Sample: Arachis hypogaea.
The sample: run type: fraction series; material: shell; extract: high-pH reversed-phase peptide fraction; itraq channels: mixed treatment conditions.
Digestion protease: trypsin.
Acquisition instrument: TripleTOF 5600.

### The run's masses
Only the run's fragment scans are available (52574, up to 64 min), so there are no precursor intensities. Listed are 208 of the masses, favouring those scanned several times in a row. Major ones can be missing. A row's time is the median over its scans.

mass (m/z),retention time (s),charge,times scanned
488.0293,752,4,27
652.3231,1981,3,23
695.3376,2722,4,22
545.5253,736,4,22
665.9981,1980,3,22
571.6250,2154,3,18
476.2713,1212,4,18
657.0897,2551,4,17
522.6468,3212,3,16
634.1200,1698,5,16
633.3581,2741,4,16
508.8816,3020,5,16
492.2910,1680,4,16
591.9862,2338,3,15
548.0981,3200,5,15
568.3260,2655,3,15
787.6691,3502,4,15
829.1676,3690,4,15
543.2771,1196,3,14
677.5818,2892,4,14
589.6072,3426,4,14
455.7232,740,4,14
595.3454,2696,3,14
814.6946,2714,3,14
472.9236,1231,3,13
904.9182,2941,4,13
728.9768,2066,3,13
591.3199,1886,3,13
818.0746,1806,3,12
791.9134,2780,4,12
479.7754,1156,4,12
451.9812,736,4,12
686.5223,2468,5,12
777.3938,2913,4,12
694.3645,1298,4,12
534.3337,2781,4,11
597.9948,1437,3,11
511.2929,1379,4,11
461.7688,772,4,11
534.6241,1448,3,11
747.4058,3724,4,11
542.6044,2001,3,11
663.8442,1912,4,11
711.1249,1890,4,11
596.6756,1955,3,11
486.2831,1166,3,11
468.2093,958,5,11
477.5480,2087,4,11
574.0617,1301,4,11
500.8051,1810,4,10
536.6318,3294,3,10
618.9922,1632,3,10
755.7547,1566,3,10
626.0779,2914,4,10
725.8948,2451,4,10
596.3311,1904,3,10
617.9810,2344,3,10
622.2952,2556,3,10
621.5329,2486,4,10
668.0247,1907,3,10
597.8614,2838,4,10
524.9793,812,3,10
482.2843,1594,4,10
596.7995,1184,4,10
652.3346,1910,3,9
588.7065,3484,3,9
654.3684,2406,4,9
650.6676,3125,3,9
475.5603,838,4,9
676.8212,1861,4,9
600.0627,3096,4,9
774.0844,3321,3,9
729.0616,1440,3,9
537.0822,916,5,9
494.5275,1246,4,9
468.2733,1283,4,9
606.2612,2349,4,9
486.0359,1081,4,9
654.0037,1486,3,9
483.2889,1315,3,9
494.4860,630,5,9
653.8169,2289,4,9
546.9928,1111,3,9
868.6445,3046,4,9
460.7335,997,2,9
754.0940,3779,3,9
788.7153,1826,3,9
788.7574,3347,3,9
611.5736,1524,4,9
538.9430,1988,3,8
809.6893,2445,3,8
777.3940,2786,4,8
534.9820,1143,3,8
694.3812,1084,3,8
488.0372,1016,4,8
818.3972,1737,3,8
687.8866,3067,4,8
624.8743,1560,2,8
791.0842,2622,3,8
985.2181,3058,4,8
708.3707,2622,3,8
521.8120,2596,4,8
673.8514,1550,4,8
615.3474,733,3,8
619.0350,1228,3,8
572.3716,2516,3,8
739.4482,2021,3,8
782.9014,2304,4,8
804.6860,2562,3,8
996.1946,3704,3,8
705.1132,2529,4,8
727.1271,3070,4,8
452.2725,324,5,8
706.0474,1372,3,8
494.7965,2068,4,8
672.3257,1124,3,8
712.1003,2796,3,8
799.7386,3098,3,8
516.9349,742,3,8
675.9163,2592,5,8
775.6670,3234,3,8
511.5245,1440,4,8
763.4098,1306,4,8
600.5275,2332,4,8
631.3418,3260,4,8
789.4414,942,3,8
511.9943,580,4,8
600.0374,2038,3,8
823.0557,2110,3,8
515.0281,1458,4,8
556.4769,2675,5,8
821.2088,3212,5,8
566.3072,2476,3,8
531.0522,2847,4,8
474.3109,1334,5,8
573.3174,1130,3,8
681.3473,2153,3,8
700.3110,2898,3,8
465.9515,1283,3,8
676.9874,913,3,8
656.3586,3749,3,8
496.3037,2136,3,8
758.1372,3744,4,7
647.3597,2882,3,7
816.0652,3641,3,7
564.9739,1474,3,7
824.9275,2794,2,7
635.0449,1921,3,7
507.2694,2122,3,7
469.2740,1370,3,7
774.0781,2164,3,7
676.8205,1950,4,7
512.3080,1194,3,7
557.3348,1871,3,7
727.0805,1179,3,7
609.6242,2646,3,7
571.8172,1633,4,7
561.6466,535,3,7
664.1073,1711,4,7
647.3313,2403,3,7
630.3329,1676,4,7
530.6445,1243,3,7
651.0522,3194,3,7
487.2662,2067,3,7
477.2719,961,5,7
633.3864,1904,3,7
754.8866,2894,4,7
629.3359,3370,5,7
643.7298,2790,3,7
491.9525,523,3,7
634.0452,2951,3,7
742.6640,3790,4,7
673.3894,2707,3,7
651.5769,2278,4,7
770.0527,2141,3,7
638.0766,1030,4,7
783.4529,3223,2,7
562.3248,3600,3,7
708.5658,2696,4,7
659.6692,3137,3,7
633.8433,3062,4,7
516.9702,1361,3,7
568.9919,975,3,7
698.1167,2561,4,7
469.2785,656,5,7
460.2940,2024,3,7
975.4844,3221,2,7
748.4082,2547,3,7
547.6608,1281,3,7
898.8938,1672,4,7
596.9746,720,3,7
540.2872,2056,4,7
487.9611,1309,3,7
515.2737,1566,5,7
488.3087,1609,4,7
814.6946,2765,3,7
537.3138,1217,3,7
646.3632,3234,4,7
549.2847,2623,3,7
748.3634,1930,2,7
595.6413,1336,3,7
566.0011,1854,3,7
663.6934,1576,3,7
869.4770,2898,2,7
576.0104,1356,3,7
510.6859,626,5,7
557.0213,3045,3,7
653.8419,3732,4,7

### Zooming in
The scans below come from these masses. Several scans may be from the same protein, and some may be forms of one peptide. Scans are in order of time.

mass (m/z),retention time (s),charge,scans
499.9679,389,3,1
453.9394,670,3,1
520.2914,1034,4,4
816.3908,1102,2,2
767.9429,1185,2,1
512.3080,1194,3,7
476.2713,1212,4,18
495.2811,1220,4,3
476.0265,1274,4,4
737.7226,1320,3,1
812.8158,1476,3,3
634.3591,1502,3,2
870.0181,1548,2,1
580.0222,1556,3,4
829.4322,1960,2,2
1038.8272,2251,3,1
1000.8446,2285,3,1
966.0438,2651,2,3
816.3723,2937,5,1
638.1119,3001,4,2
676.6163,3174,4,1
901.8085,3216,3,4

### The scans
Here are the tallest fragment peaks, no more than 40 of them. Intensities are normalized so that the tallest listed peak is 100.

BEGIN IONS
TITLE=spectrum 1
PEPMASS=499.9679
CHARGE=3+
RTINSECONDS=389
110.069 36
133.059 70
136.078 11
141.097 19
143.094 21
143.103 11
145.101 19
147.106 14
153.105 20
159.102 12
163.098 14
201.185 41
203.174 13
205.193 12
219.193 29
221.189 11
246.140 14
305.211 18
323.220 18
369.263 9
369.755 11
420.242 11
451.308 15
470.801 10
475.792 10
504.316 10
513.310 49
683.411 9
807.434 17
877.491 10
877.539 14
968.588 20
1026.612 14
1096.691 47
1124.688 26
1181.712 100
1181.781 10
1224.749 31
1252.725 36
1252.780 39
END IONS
Fragment annotation: 133.06 is y1 +N, 246.14 is y2 +L, 369.26 is b1++ +(itraq8)-K(itraq8), 968.59 is b4 +SGS, 513.31 is b5++ +G, 1124.69 is b6 +V, 1181.71 is b7 +G, 1252.73 is b8 +A, 683.41 is b9++ +L, 475.79 is b4-H2O++, 504.32 is b5-H2O++, 305.21 is whole tag
Ranked matches:
1) (itraq8)-K(itraq8)SGSGVGALN - firm
From: 6-phosphogluconate dehydrogenase, decarboxylating (Ahy_A04g020728, A0A445DIG0)

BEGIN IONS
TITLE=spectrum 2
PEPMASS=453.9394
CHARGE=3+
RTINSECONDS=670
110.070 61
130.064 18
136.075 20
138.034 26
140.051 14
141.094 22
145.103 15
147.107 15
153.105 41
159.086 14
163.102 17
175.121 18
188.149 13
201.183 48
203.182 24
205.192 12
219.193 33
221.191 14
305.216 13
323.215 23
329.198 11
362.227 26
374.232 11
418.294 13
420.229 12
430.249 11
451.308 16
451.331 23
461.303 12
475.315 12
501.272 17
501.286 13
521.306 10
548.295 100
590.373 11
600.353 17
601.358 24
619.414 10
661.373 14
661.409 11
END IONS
Fragment annotation: 175.12 is y1 +R, 329.20 is y3 +PG, 430.25 is y4 +T, 501.27 is y5 +A, 600.35 is y6 +V, 548.30 is b3 +(itraq8)-GAD, 661.37 is b4 +I, 305.22 is whole tag
Ranked matches:
1) (itraq8)-GADIVVATPGR - firm
From: RNA helicase (Ahy_A05g023454, A0A445D3E6)

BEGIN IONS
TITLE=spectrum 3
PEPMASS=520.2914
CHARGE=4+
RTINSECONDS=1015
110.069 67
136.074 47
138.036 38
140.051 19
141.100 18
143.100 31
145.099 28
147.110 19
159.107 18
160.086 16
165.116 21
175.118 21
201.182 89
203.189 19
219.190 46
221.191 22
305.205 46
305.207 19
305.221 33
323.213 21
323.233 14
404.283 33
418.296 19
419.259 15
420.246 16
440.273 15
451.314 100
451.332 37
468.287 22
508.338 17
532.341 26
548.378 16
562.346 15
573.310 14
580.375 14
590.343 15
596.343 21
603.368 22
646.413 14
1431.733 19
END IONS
Fragment annotation: no assignments
Ranked matches: unassigned

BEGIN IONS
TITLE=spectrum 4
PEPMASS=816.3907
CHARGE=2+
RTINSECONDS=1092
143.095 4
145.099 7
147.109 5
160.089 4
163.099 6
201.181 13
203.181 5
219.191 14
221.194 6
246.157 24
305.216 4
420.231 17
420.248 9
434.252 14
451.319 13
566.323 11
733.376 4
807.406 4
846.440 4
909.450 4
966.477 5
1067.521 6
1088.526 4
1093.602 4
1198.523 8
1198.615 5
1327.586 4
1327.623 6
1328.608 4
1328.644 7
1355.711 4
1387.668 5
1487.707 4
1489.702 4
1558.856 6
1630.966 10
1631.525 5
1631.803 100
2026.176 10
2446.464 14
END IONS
Fragment annotation: 246.16 is y2 +AR, 909.45 is y9, 966.48 is y10 +G, 1067.52 is y11 +T, 434.25 is b1 +(itraq8)-E, 807.41 is p-H2O++, 1631.80 is p, 305.22 is whole tag
Ranked matches:
1) (itraq8)-EMTGSGIFSGN(deam)AR - fair
From: DUF4057 domain-containing protein (Ahy_B10g101980, A0A444X0X1), if the peptide is right

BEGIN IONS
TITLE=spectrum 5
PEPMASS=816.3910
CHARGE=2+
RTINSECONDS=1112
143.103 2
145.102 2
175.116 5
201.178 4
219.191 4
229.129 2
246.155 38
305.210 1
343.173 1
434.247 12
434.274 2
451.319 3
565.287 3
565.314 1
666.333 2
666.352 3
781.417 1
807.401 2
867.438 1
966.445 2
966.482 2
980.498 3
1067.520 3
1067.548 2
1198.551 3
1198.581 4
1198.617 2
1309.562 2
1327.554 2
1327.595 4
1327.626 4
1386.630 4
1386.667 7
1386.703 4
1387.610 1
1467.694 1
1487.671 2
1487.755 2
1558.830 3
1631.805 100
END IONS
Fragment annotation: 175.12 is y1 +R, 246.16 is y2 +A, 966.48 is y10, 1067.52 is y11 +T, 1198.55 is y12 +M, 434.25 is b1 +(itraq8)-E, 565.29 is b2 +M, 666.35 is b3 +T, 980.50 is b7, 1386.67 is b11, 229.13 is y2-NH3, 343.17 is y3-H2O, 807.40 is p-H2O++, 1631.81 is p, 305.21 is whole tag
Ranked matches:
1) (itraq8)-EMTGSGIFSGN(deam)AR - firm
From: DUF4057 domain-containing protein (Ahy_B10g101980, A0A444X0X1)

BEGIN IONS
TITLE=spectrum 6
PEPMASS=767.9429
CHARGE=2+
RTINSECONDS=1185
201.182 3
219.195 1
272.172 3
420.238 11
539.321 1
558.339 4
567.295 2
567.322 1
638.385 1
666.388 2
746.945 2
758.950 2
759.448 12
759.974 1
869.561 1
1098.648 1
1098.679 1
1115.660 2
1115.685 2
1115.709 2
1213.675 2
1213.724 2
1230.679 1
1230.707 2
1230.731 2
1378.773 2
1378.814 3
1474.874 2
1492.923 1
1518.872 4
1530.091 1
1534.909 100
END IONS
Fragment annotation: 272.17 is y2 +PR, 1115.66 is y9, 558.34 is y9++, 420.24 is b1 +(itraq8)-D, 1098.65 is y9-NH3, 539.32 is a2, 638.39 is a3, 758.95 is p-H2O++, 759.45 is p-NH3++, 1534.91 is p
Ranked matches:
1) (itraq8)-DFVLSLQRPR - good
From: 6-phosphogluconate dehydrogenase, decarboxylating (Ahy_A04g020728, A0A445DIG0)

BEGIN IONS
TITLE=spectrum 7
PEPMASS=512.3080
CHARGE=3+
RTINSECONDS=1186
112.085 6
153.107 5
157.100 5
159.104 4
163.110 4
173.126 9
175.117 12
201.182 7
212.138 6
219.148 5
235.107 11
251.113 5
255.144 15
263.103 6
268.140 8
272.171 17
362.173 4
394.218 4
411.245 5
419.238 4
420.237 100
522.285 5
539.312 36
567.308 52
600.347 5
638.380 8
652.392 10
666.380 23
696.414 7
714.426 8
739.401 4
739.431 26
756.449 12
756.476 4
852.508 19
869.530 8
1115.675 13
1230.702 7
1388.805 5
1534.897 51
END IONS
The same neutral mass as scan 6, at another charge and at about the same time. Shared peaks include scan 6's b1, y2 and y9.
Fragment annotation: 175.12 is y1 +R, 272.17 is y2 +P, 756.45 is y6, 869.53 is y7 +L, 1115.68 is y9 +FV, 420.24 is b1 +(itraq8)-D, 567.31 is b2 +F, 666.38 is b3 +V, 255.14 is y2-NH3, 411.25 is y3-NH3, 652.39 is y5-NH3, 739.43 is y6-NH3, 852.51 is y7-NH3, 539.31 is a2, 638.38 is a3, 1534.90 is p
Ranked matches:
1) (itraq8)-DFVLSLQRPR - firm
From: 6-phosphogluconate dehydrogenase, decarboxylating (Ahy_A04g020728, A0A445DIG0)

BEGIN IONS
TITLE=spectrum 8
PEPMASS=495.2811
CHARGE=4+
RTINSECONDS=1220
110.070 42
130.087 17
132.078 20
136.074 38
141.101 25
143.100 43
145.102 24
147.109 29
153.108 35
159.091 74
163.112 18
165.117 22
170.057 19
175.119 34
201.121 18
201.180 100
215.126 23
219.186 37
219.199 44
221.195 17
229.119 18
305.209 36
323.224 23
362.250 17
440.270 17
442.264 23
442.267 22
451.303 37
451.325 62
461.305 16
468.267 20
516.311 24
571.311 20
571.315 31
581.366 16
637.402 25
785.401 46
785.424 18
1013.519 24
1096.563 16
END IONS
Fragment annotation: 451.33 is y1 +K(itraq8), 637.40 is y2 +W, 442.27 is b1 +(itraq8)-H, 571.32 is b2 +E, 785.40 is b4 +VD, 1013.52 is b6 +LD, 1096.56 is b7-H2O, 110.07 is immonium H, 159.09 is immonium W
Ranked matches:
1) (itraq8)-HEVDLDTNIWK(itraq8) - firm
From: Endoplasmic reticulum vesicle transporter C-terminal domain-containing protein (Ahy_A07g030993, A0A445C2I0)

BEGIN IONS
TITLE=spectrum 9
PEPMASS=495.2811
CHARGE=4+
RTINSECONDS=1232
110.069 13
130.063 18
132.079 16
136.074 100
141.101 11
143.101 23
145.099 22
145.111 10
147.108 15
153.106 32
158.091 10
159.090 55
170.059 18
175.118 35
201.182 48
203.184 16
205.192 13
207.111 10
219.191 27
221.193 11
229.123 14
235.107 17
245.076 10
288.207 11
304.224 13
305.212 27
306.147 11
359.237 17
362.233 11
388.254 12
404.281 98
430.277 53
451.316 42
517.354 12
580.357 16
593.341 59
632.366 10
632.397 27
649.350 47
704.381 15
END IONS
Fragment annotation: 451.32 is y1 +K(itraq8), 704.38 is y9++, 110.07 is immonium H, 159.09 is immonium W, 305.21 is whole tag
Ranked matches:
1) (itraq8)-HEVDLDTNIWK(itraq8) - tentative
From: Endoplasmic reticulum vesicle transporter C-terminal domain-containing protein (Ahy_A07g030993, A0A445C2I0), if the peptide is right

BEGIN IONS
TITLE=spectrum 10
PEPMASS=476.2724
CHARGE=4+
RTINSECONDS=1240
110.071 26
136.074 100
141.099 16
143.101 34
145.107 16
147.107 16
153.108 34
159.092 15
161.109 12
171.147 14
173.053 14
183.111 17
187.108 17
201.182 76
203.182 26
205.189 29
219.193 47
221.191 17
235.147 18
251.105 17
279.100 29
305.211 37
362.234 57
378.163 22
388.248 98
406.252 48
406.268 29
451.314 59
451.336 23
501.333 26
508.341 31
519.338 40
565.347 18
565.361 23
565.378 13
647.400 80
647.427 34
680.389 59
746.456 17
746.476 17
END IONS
Fragment annotation: 451.31 is y1 +K(itraq8), 508.34 is y2 +G, 565.36 is y3 +G, 680.39 is y4 +N(deam), 406.27 is b1 +(itraq8)-T, 519.34 is b2 +L, 647.40 is b3 +Q, 746.48 is b4 +V, 501.33 is b2-H2O, 136.07 is immonium Y, 305.21 is whole tag
Ranked matches:
1) (itraq8)-TLQVVYDVN(deam)GGK(itraq8) - firm
From: Peptidase A1 domain-containing protein (Ahy_A01g004687, A0A445EWU3)

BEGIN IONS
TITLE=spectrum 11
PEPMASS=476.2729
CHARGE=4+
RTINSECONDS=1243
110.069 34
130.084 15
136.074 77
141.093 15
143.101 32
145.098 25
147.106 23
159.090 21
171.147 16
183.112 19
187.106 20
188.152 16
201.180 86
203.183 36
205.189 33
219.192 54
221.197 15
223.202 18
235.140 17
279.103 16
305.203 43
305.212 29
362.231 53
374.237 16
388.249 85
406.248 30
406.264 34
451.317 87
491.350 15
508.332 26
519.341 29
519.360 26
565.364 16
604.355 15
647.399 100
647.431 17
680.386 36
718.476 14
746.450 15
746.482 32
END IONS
Same precursor as scan 10 and at about the same time. The peaks in common include scan 10's b1, b2, b3, b4, y1, y2, y3 and y4.
Fragment annotation: 451.32 is y1 +K(itraq8), 508.33 is y2 +G, 565.36 is y3 +G, 680.39 is y4 +N(deam), 406.26 is b1 +(itraq8)-T, 519.34 is b2 +L, 647.40 is b3 +Q, 746.48 is b4 +V, 491.35 is a2, 718.48 is a4, 136.07 is immonium Y, 305.21 is whole tag
Ranked matches:
1) (itraq8)-TLQVVYDVN(deam)GGK(itraq8) - firm
From: Peptidase A1 domain-containing protein (Ahy_A01g004687, A0A445EWU3)

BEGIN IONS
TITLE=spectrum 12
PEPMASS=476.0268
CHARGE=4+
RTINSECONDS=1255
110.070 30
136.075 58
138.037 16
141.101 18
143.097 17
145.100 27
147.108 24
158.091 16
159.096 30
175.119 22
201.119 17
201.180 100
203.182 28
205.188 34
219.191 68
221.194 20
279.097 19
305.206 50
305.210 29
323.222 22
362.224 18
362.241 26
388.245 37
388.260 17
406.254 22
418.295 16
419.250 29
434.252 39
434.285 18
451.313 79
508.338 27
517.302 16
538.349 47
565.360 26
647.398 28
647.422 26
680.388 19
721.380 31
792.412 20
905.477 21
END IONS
Relative to scan 10, the neutral mass is about 0.98 Da lighter. Recurring here: that scan's b3, y1, y2 and y3.
Fragment annotation: 451.31 is y1 +K(itraq8), 508.34 is y2 +G, 565.36 is y3 +G, 406.25 is b1 +(itraq8)-T, 647.40 is b3 +LQ, 434.29 is y1-NH3, 136.08 is immonium Y, 305.21 is whole tag
Ranked matches:
1) (itraq8)-TLQVVYDVNGGK(itraq8) - fair
2) (itraq8)-ETADALVSTGLSK(itraq8) isolated at M+1 - speculative
From: Peptidase A1 domain-containing protein (Ahy_A01g004687, A0A445EWU3), if the peptide is right

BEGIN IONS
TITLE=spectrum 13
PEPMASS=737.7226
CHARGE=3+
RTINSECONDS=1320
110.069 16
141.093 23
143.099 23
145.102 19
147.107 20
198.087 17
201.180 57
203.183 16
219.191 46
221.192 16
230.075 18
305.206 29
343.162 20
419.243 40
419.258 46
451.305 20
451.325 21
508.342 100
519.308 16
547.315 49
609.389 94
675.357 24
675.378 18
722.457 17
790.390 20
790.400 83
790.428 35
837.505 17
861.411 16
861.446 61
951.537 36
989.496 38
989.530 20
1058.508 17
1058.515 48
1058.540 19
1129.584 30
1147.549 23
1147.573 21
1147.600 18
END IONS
Fragment annotation: 451.33 is y1 +K(itraq8), 508.34 is y2 +G, 609.39 is y3 +T, 837.51 is y5 +DL, 951.54 is y6 +N, 419.26 is b1 +(itraq8)-N, 547.32 is b2 +Q, 675.38 is b3 +Q, 790.40 is b4 +D, 861.45 is b5 +A, 989.50 is b6 +Q, 1147.57 is b8 +SA, 1058.52 is b7-H2O, 343.16 is int. IND
Ranked matches:
1) (itraq8)-NQQDAQSAINDLTGK(itraq8) - firm
From: RRM domain-containing protein (Ahy_A01g001734, A0A445EPN4)

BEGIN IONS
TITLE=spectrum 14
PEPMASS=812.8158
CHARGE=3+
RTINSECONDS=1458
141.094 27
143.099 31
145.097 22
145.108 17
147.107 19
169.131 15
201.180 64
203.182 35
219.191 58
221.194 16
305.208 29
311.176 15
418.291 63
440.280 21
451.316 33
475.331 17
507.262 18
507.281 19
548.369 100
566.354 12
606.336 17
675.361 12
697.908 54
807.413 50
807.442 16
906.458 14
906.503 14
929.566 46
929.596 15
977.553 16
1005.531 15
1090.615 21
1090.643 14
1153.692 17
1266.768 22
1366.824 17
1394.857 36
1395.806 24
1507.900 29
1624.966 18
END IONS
Fragment annotation: no assignments
Ranked matches: no confident match

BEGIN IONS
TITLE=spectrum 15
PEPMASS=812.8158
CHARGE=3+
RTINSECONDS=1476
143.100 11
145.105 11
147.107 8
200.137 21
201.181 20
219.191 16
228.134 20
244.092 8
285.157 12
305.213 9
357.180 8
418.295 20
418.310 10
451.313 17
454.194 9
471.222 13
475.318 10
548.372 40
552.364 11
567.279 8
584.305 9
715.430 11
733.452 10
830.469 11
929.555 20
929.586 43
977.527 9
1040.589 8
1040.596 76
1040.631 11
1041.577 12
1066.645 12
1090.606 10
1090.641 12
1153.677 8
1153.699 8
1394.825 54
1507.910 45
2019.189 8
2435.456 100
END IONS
Fragment annotation: 451.31 is y1 +K(itraq8), 548.37 is y2 +P, 1394.83 is y9, 1507.91 is y10 +I, 2019.19 is y14, 418.30 is b1 +(itraq8)-L, 929.56 is b5, 305.21 is whole tag
Ranked matches:
1) (itraq8)-LDIWPILIRVDYSPK(itraq8) - speculative
2) (itraq8)-LTPFYNVK(itraq8)DVVTK(itraq8) - speculative
From: Autophagy-related protein 2 (Ahy_B10g103414, A0A444X3M9), if the peptide is right

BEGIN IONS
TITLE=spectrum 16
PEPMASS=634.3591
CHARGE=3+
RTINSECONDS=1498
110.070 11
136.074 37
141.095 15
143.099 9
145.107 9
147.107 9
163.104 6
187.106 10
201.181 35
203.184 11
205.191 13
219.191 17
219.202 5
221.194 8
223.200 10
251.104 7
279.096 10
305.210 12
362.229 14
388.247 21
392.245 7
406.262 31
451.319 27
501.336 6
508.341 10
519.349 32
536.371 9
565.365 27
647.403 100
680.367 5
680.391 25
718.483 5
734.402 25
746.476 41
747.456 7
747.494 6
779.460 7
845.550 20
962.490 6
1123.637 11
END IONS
Against scan 10, this peptide measures about 1.01 Da lighter. Shared peaks include that scan's b1, b2, b3, b4, y1, y2 and y3.
Fragment annotation: 451.32 is y1 +K(itraq8), 508.34 is y2 +G, 565.37 is y3 +G, 406.26 is b1 +(itraq8)-T, 519.35 is b2 +L, 647.40 is b3 +Q, 746.48 is b4 +V, 845.55 is b5 +V, 1123.64 is b7 +YD, 501.34 is b2-H2O, 718.48 is a4, 136.07 is immonium Y
Ranked matches:
1) (itraq8)-TLQVVYDVNGGK(itraq8) - firm
From: Peptidase A1 domain-containing protein (Ahy_A01g004687, A0A445EWU3)

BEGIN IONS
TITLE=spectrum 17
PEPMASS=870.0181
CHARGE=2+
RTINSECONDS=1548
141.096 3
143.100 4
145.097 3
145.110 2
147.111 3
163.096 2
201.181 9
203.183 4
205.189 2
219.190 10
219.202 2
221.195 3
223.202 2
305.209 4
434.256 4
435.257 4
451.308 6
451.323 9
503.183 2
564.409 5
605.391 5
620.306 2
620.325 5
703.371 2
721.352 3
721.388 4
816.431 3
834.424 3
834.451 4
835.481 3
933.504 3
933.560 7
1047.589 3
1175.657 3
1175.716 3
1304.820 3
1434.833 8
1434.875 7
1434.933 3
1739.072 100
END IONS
Fragment annotation: 451.32 is y1 +K(itraq8), 564.41 is y2 +L, 1304.82 is y9, 434.26 is b1 +(itraq8)-E, 620.33 is b3 +GE, 834.45 is b5 +TI, 703.37 is b4-H2O, 816.43 is b5-H2O
Ranked matches:
1) (itraq8)-EGETIVLQLK(itraq8) isolated at M+1 - tentative
2) (itraq8)-EGETIVLQ(deam)LK(itraq8) - speculative
From: NECAP PHear domain-containing protein (Ahy_B02g057804, A0A445ACZ6)

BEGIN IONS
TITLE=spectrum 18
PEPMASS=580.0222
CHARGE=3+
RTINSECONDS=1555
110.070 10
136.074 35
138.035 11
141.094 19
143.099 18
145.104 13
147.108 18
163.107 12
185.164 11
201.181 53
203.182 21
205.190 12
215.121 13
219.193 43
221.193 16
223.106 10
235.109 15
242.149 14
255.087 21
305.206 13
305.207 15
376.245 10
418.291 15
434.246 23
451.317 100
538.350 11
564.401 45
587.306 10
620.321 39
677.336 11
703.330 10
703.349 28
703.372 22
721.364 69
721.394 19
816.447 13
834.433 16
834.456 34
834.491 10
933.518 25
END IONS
Fragment annotation: 451.32 is y1 +K(itraq8), 564.40 is y2 +L, 620.32 is b3 +(itraq8)-EGE, 721.36 is b4 +T, 834.46 is b5 +I, 933.52 is b6 +V, 703.35 is b4-H2O, 816.45 is b5-H2O
Ranked matches:
1) (itraq8)-EGETIVLQLK(itraq8) - firm
From: NECAP PHear domain-containing protein (Ahy_B02g057804, A0A445ACZ6)

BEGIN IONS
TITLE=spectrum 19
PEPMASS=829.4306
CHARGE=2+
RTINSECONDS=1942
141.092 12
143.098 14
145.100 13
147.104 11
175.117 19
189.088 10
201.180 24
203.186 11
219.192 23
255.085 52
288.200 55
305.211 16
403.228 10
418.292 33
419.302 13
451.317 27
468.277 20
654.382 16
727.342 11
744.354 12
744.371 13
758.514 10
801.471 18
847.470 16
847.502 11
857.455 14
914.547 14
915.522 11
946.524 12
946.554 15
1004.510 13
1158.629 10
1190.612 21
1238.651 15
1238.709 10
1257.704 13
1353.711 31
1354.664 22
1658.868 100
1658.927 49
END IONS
Fragment annotation: 175.12 is y1 +R, 288.20 is y2 +I, 403.23 is y3 +D, 744.35 is y6 +PED, 1004.51 is y8 +FI, 1190.61 is y10 +SV, 468.28 is b1 +(itraq8)-Y, 654.38 is b3 +SV, 305.21 is whole tag
Ranked matches:
1) (itraq8)-YSVFIPEDDIR - firm
From: Exostosin GT47 domain-containing protein (Ahy_B06g081864, A0A444YM52)

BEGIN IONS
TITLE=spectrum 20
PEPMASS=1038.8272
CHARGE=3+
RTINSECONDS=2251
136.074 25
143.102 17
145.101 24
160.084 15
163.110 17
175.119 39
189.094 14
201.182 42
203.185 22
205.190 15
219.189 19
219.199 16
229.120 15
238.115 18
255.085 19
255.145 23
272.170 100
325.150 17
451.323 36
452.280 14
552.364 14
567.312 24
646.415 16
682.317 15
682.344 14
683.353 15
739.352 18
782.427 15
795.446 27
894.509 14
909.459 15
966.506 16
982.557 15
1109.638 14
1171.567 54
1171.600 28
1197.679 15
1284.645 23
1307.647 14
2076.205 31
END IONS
Fragment annotation: 451.32 is y1 +K(itraq8), 552.36 is y2 +T, 795.45 is y4 +QD, 894.51 is y5 +V, 452.28 is b1 +(itraq8)-F, 567.31 is b2 +D, 682.34 is b3 +D, 739.35 is b4 +G, 909.46 is b6 +LG, 1171.57 is b8 +FD, 1284.65 is b9 +I, 136.07 is immonium Y
Ranked matches:
1) (itraq8)-FDDGLGFDIPSASYSESQVQDTK(itraq8) - firm
From: MACPF domain-containing protein (Ahy_B03g063803, A0A444ZYH4)

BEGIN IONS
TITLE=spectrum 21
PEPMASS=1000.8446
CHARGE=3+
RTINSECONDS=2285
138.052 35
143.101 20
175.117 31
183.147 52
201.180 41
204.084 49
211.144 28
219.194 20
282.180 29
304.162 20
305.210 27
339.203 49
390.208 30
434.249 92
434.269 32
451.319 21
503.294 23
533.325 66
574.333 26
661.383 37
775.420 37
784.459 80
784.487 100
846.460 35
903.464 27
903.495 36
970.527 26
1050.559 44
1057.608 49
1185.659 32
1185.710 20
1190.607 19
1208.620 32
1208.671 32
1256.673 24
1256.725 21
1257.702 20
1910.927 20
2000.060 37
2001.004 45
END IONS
Fragment annotation: 175.12 is y1 +R, 390.21 is y3 +QS, 503.29 is y4 +L, 574.33 is y5 +A, 784.46 is y7 +PI, 1185.66 is y10 +QSW, 1256.67 is y11 +A, 434.25 is b1 +(itraq8)-E, 533.33 is b2 +V, 661.38 is b3 +Q, 775.42 is b4 +N, 846.46 is b5 +A, 903.50 is b6 +G, 1050.56 is b7 +F, 1208.62 is b9 +SA, 1190.61 is b9-H2O, 183.15 is int. PI-CO, 211.14 is int. PI, 282.18 is int. PIA, 339.20 is int. PIQ, 305.21 is whole tag
Ranked matches:
1) (itraq8)-EVQNAGFSAPTPIQAQSWPIALQSR - firm
From: a variant or close relative of RNA helicase (Ahy_A05g023454, A0A445D3E6)

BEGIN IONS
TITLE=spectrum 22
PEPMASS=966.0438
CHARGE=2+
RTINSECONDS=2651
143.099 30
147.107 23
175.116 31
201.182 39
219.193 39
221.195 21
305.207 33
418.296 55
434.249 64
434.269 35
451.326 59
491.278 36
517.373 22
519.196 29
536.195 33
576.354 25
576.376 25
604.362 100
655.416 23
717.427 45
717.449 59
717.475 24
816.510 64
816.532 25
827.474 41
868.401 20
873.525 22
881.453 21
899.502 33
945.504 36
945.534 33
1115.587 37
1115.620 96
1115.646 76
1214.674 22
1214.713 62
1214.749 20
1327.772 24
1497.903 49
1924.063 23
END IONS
Fragment annotation: 175.12 is y1 +R, 945.50 is y11, 1115.62 is y13 +GI, 1214.67 is y14 +V, 1327.77 is y15 +L, 1497.90 is y17 +GL, 434.25 is b1 +(itraq8)-E, 491.28 is b2 +G, 604.36 is b3 +L, 717.45 is b4 +L, 816.51 is b5 +V, 873.53 is b6 +G, 576.38 is a3
Ranked matches:
1) (itraq8)-EGLLVGISSGAAAAAAIR - good
From: Cysteine synthase (Ahy_A03g011429, A0A445DQT8)

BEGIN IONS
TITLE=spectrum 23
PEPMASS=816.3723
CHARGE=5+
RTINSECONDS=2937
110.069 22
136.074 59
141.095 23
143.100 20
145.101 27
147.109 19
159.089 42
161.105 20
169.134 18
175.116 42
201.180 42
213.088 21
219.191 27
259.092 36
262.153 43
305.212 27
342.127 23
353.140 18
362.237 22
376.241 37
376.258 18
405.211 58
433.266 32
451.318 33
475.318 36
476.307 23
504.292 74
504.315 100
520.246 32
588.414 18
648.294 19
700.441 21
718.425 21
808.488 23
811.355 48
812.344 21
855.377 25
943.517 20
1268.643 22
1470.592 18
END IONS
Fragment annotation: 175.12 is y1 +R, 405.21 is y3 +TE, 520.25 is y4 +N(deam), 812.34 is y6 +YE, 1470.59 is y12, 433.27 is b2 +(itraq8)-AG, 504.32 is b3 +A, 700.44 is b5 +PV, 943.52 is b7 +DQ, 476.31 is a3, 110.07 is immonium H, 136.07 is immonium Y, 305.21 is whole tag
Ranked matches:
1) (itraq8)-AGAPVDQTIAALSDHMEPGDTIIDGGNEWYEN(deam)TER - fair
2) (itraq8)-AGAPVDQTIAALSDHMEPGDTIIDGGN(deam)EWYENTER - speculative
From: 6-phosphogluconate dehydrogenase, decarboxylating (Ahy_A04g020728, A0A445DIG0)

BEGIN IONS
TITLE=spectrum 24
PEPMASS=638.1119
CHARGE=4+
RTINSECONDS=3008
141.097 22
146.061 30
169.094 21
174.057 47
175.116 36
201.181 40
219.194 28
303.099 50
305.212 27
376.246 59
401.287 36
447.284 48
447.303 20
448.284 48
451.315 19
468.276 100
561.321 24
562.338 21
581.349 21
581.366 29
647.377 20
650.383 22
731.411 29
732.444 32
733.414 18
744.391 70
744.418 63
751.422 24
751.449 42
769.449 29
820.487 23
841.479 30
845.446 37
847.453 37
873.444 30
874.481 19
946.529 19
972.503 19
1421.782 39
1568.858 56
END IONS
Fragment annotation: 451.32 is y1 +K(itraq8), 647.38 is y8++, 1421.78 is y9 +Q, 1568.86 is y10 +F, 841.48 is y11++ +L, 561.32 is y11+++, 468.28 is b1 +(itraq8)-Y, 581.37 is b2 +L, 769.45 is b4 +ST, 650.38 is b3-H2O, 751.42 is b4-H2O, 305.21 is whole tag
Ranked matches:
1) (itraq8)-YLSTVLFQSIREEVEK(itraq8) - firm
From: Cysteine synthase (Ahy_A03g011429, A0A445DQT8)

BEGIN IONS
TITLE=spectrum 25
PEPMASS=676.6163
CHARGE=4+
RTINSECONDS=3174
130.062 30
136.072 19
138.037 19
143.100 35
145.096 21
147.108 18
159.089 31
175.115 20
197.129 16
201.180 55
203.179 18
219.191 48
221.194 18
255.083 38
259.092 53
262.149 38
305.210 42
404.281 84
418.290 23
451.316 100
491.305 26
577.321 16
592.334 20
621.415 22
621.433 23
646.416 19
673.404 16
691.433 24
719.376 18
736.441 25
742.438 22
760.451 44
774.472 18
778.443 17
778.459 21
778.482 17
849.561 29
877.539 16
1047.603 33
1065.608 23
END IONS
Fragment annotation: 262.15 is y2 +SR, 719.38 is y7, 592.33 is b2 +(itraq8)-WT, 673.40 is b3-H2O, 159.09 is immonium W
Ranked matches:
1) (itraq8)-WTVQQAAELSIAAPTIAASLDSR - tentative
From: 6-phosphogluconate dehydrogenase, decarboxylating (Ahy_A04g020728, A0A445DIG0), if the peptide is right

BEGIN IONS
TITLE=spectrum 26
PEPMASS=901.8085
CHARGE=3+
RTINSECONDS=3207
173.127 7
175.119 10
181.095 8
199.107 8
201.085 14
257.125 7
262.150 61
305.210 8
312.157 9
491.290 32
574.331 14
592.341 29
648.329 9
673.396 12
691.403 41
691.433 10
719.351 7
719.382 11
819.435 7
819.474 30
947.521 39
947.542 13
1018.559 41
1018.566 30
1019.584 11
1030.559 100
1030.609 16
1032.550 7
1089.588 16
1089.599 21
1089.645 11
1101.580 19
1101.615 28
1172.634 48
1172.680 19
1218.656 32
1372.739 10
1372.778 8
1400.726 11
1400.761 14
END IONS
Fragment annotation: 175.12 is y1 +R, 262.15 is y2 +S, 648.33 is y6, 719.38 is y7 +A, 1030.56 is y10 +PTI, 1101.58 is y11 +A, 1172.63 is y12 +A, 1372.74 is y14 +SI, 491.29 is b1 +(itraq8)-W, 592.34 is b2 +T, 691.40 is b3 +V, 819.47 is b4 +Q, 947.52 is b5 +Q, 1018.56 is b6 +A, 1089.60 is b7 +A, 1218.66 is b8 +E, 574.33 is b2-H2O, 673.40 is b3-H2O, 1400.76 is b10-H2O, 181.10 is int. PT-H2O, 199.11 is int. PT, 201.09 is int. AE, 257.13 is int. QQ, 305.21 is whole tag
Ranked matches:
1) (itraq8)-WTVQQAAELSIAAPTIAASLDSR - firm
From: 6-phosphogluconate dehydrogenase, decarboxylating (Ahy_A04g020728, A0A445DIG0)

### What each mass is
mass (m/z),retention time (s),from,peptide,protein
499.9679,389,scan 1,(itraq8)-K(itraq8)SGSGVGALN,"6-phosphogluconate dehydrogenase, decarboxylating (A0A445DIG0)"
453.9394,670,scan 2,(itraq8)-GADIVVATPGR,RNA helicase (A0A445D3E6)
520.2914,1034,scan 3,unassigned,-
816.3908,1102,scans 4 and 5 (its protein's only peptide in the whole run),(itraq8)-EMTGSGIFSGN(deam)AR,DUF4057 domain-containing protein (A0A444X0X1) (rests on one peptide)
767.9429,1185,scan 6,(itraq8)-DFVLSLQRPR,"6-phosphogluconate dehydrogenase, decarboxylating (A0A445DIG0)"
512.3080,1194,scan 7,(itraq8)-DFVLSLQRPR,"6-phosphogluconate dehydrogenase, decarboxylating (A0A445DIG0)"
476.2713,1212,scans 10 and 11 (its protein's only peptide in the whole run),(itraq8)-TLQVVYDVN(deam)GGK(itraq8),Peptidase A1 domain-containing protein (A0A445EWU3) (rests on one peptide)
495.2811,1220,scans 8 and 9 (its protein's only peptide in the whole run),(itraq8)-HEVDLDTNIWK(itraq8),Endoplasmic reticulum vesicle transporter C-terminal domain-containing protein (A0A445C2I0) (rests on one peptide)
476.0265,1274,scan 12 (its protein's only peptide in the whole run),(itraq8)-TLQVVYDVNGGK(itraq8) (uncertain),"Peptidase A1 domain-containing protein (A0A445EWU3), if the peptide is right (rests on one peptide)"
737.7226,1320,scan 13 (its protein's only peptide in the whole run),(itraq8)-NQQDAQSAINDLTGK(itraq8),RRM domain-containing protein (A0A445EPN4) (rests on one peptide)
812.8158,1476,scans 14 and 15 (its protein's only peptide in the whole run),(itraq8)-LDIWPILIRVDYSPK(itraq8) (only a guess),"Autophagy-related protein 2 (A0A444X3M9), if the peptide is right (rests on one peptide)"
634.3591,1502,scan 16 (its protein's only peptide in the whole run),(itraq8)-TLQVVYDVNGGK(itraq8),Peptidase A1 domain-containing protein (A0A445EWU3) (rests on one peptide)
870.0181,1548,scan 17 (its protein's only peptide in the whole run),(itraq8)-EGETIVLQLK(itraq8) isolated at M+1 (uncertain),NECAP PHear domain-containing protein (A0A445ACZ6) (rests on one peptide)
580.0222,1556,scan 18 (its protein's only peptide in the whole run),(itraq8)-EGETIVLQLK(itraq8),NECAP PHear domain-containing protein (A0A445ACZ6) (rests on one peptide)
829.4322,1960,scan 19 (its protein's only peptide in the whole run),(itraq8)-YSVFIPEDDIR,Exostosin GT47 domain-containing protein (A0A444YM52) (rests on one peptide)
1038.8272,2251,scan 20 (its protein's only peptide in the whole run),(itraq8)-FDDGLGFDIPSASYSESQVQDTK(itraq8),MACPF domain-containing protein (A0A444ZYH4) (rests on one peptide)
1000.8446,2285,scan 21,(itraq8)-EVQNAGFSAPTPIQAQSWPIALQSR,a variant or close relative of RNA helicase (A0A445D3E6)
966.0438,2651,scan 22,(itraq8)-EGLLVGISSGAAAAAAIR,Cysteine synthase (A0A445DQT8)
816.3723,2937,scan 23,(itraq8)-AGAPVDQTIAALSDHMEPGDTIIDGGNEWYEN(deam)TER (site uncertain),"6-phosphogluconate dehydrogenase, decarboxylating (A0A445DIG0)"
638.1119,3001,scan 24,(itraq8)-YLSTVLFQSIREEVEK(itraq8),Cysteine synthase (A0A445DQT8)
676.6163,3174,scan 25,(itraq8)-WTVQQAAELSIAAPTIAASLDSR (uncertain),"6-phosphogluconate dehydrogenase, decarboxylating (A0A445DIG0), if the peptide is right"
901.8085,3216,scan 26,(itraq8)-WTVQQAAELSIAAPTIAASLDSR,"6-phosphogluconate dehydrogenase, decarboxylating (A0A445DIG0)"

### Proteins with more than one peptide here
- Scans 1, 6, 7, 23 and 26: 4 peptides of 6-phosphogluconate dehydrogenase, decarboxylating (Ahy_A04g020728, A0A445DIG0). These scans cover residues 66-75, 83-117, 273-295 and 488-497 of its 497 residues. Scan 25 may belong here too.
- Scans 2 and 21: 2 peptides of RNA helicase (Ahy_A05g023454, A0A445D3E6) or of its close relatives.
- Scans 22 and 24: 2 peptides of Cysteine synthase (Ahy_A03g011429, A0A445DQT8). These scans cover residues 348-365 and 388-403 of its 408 residues.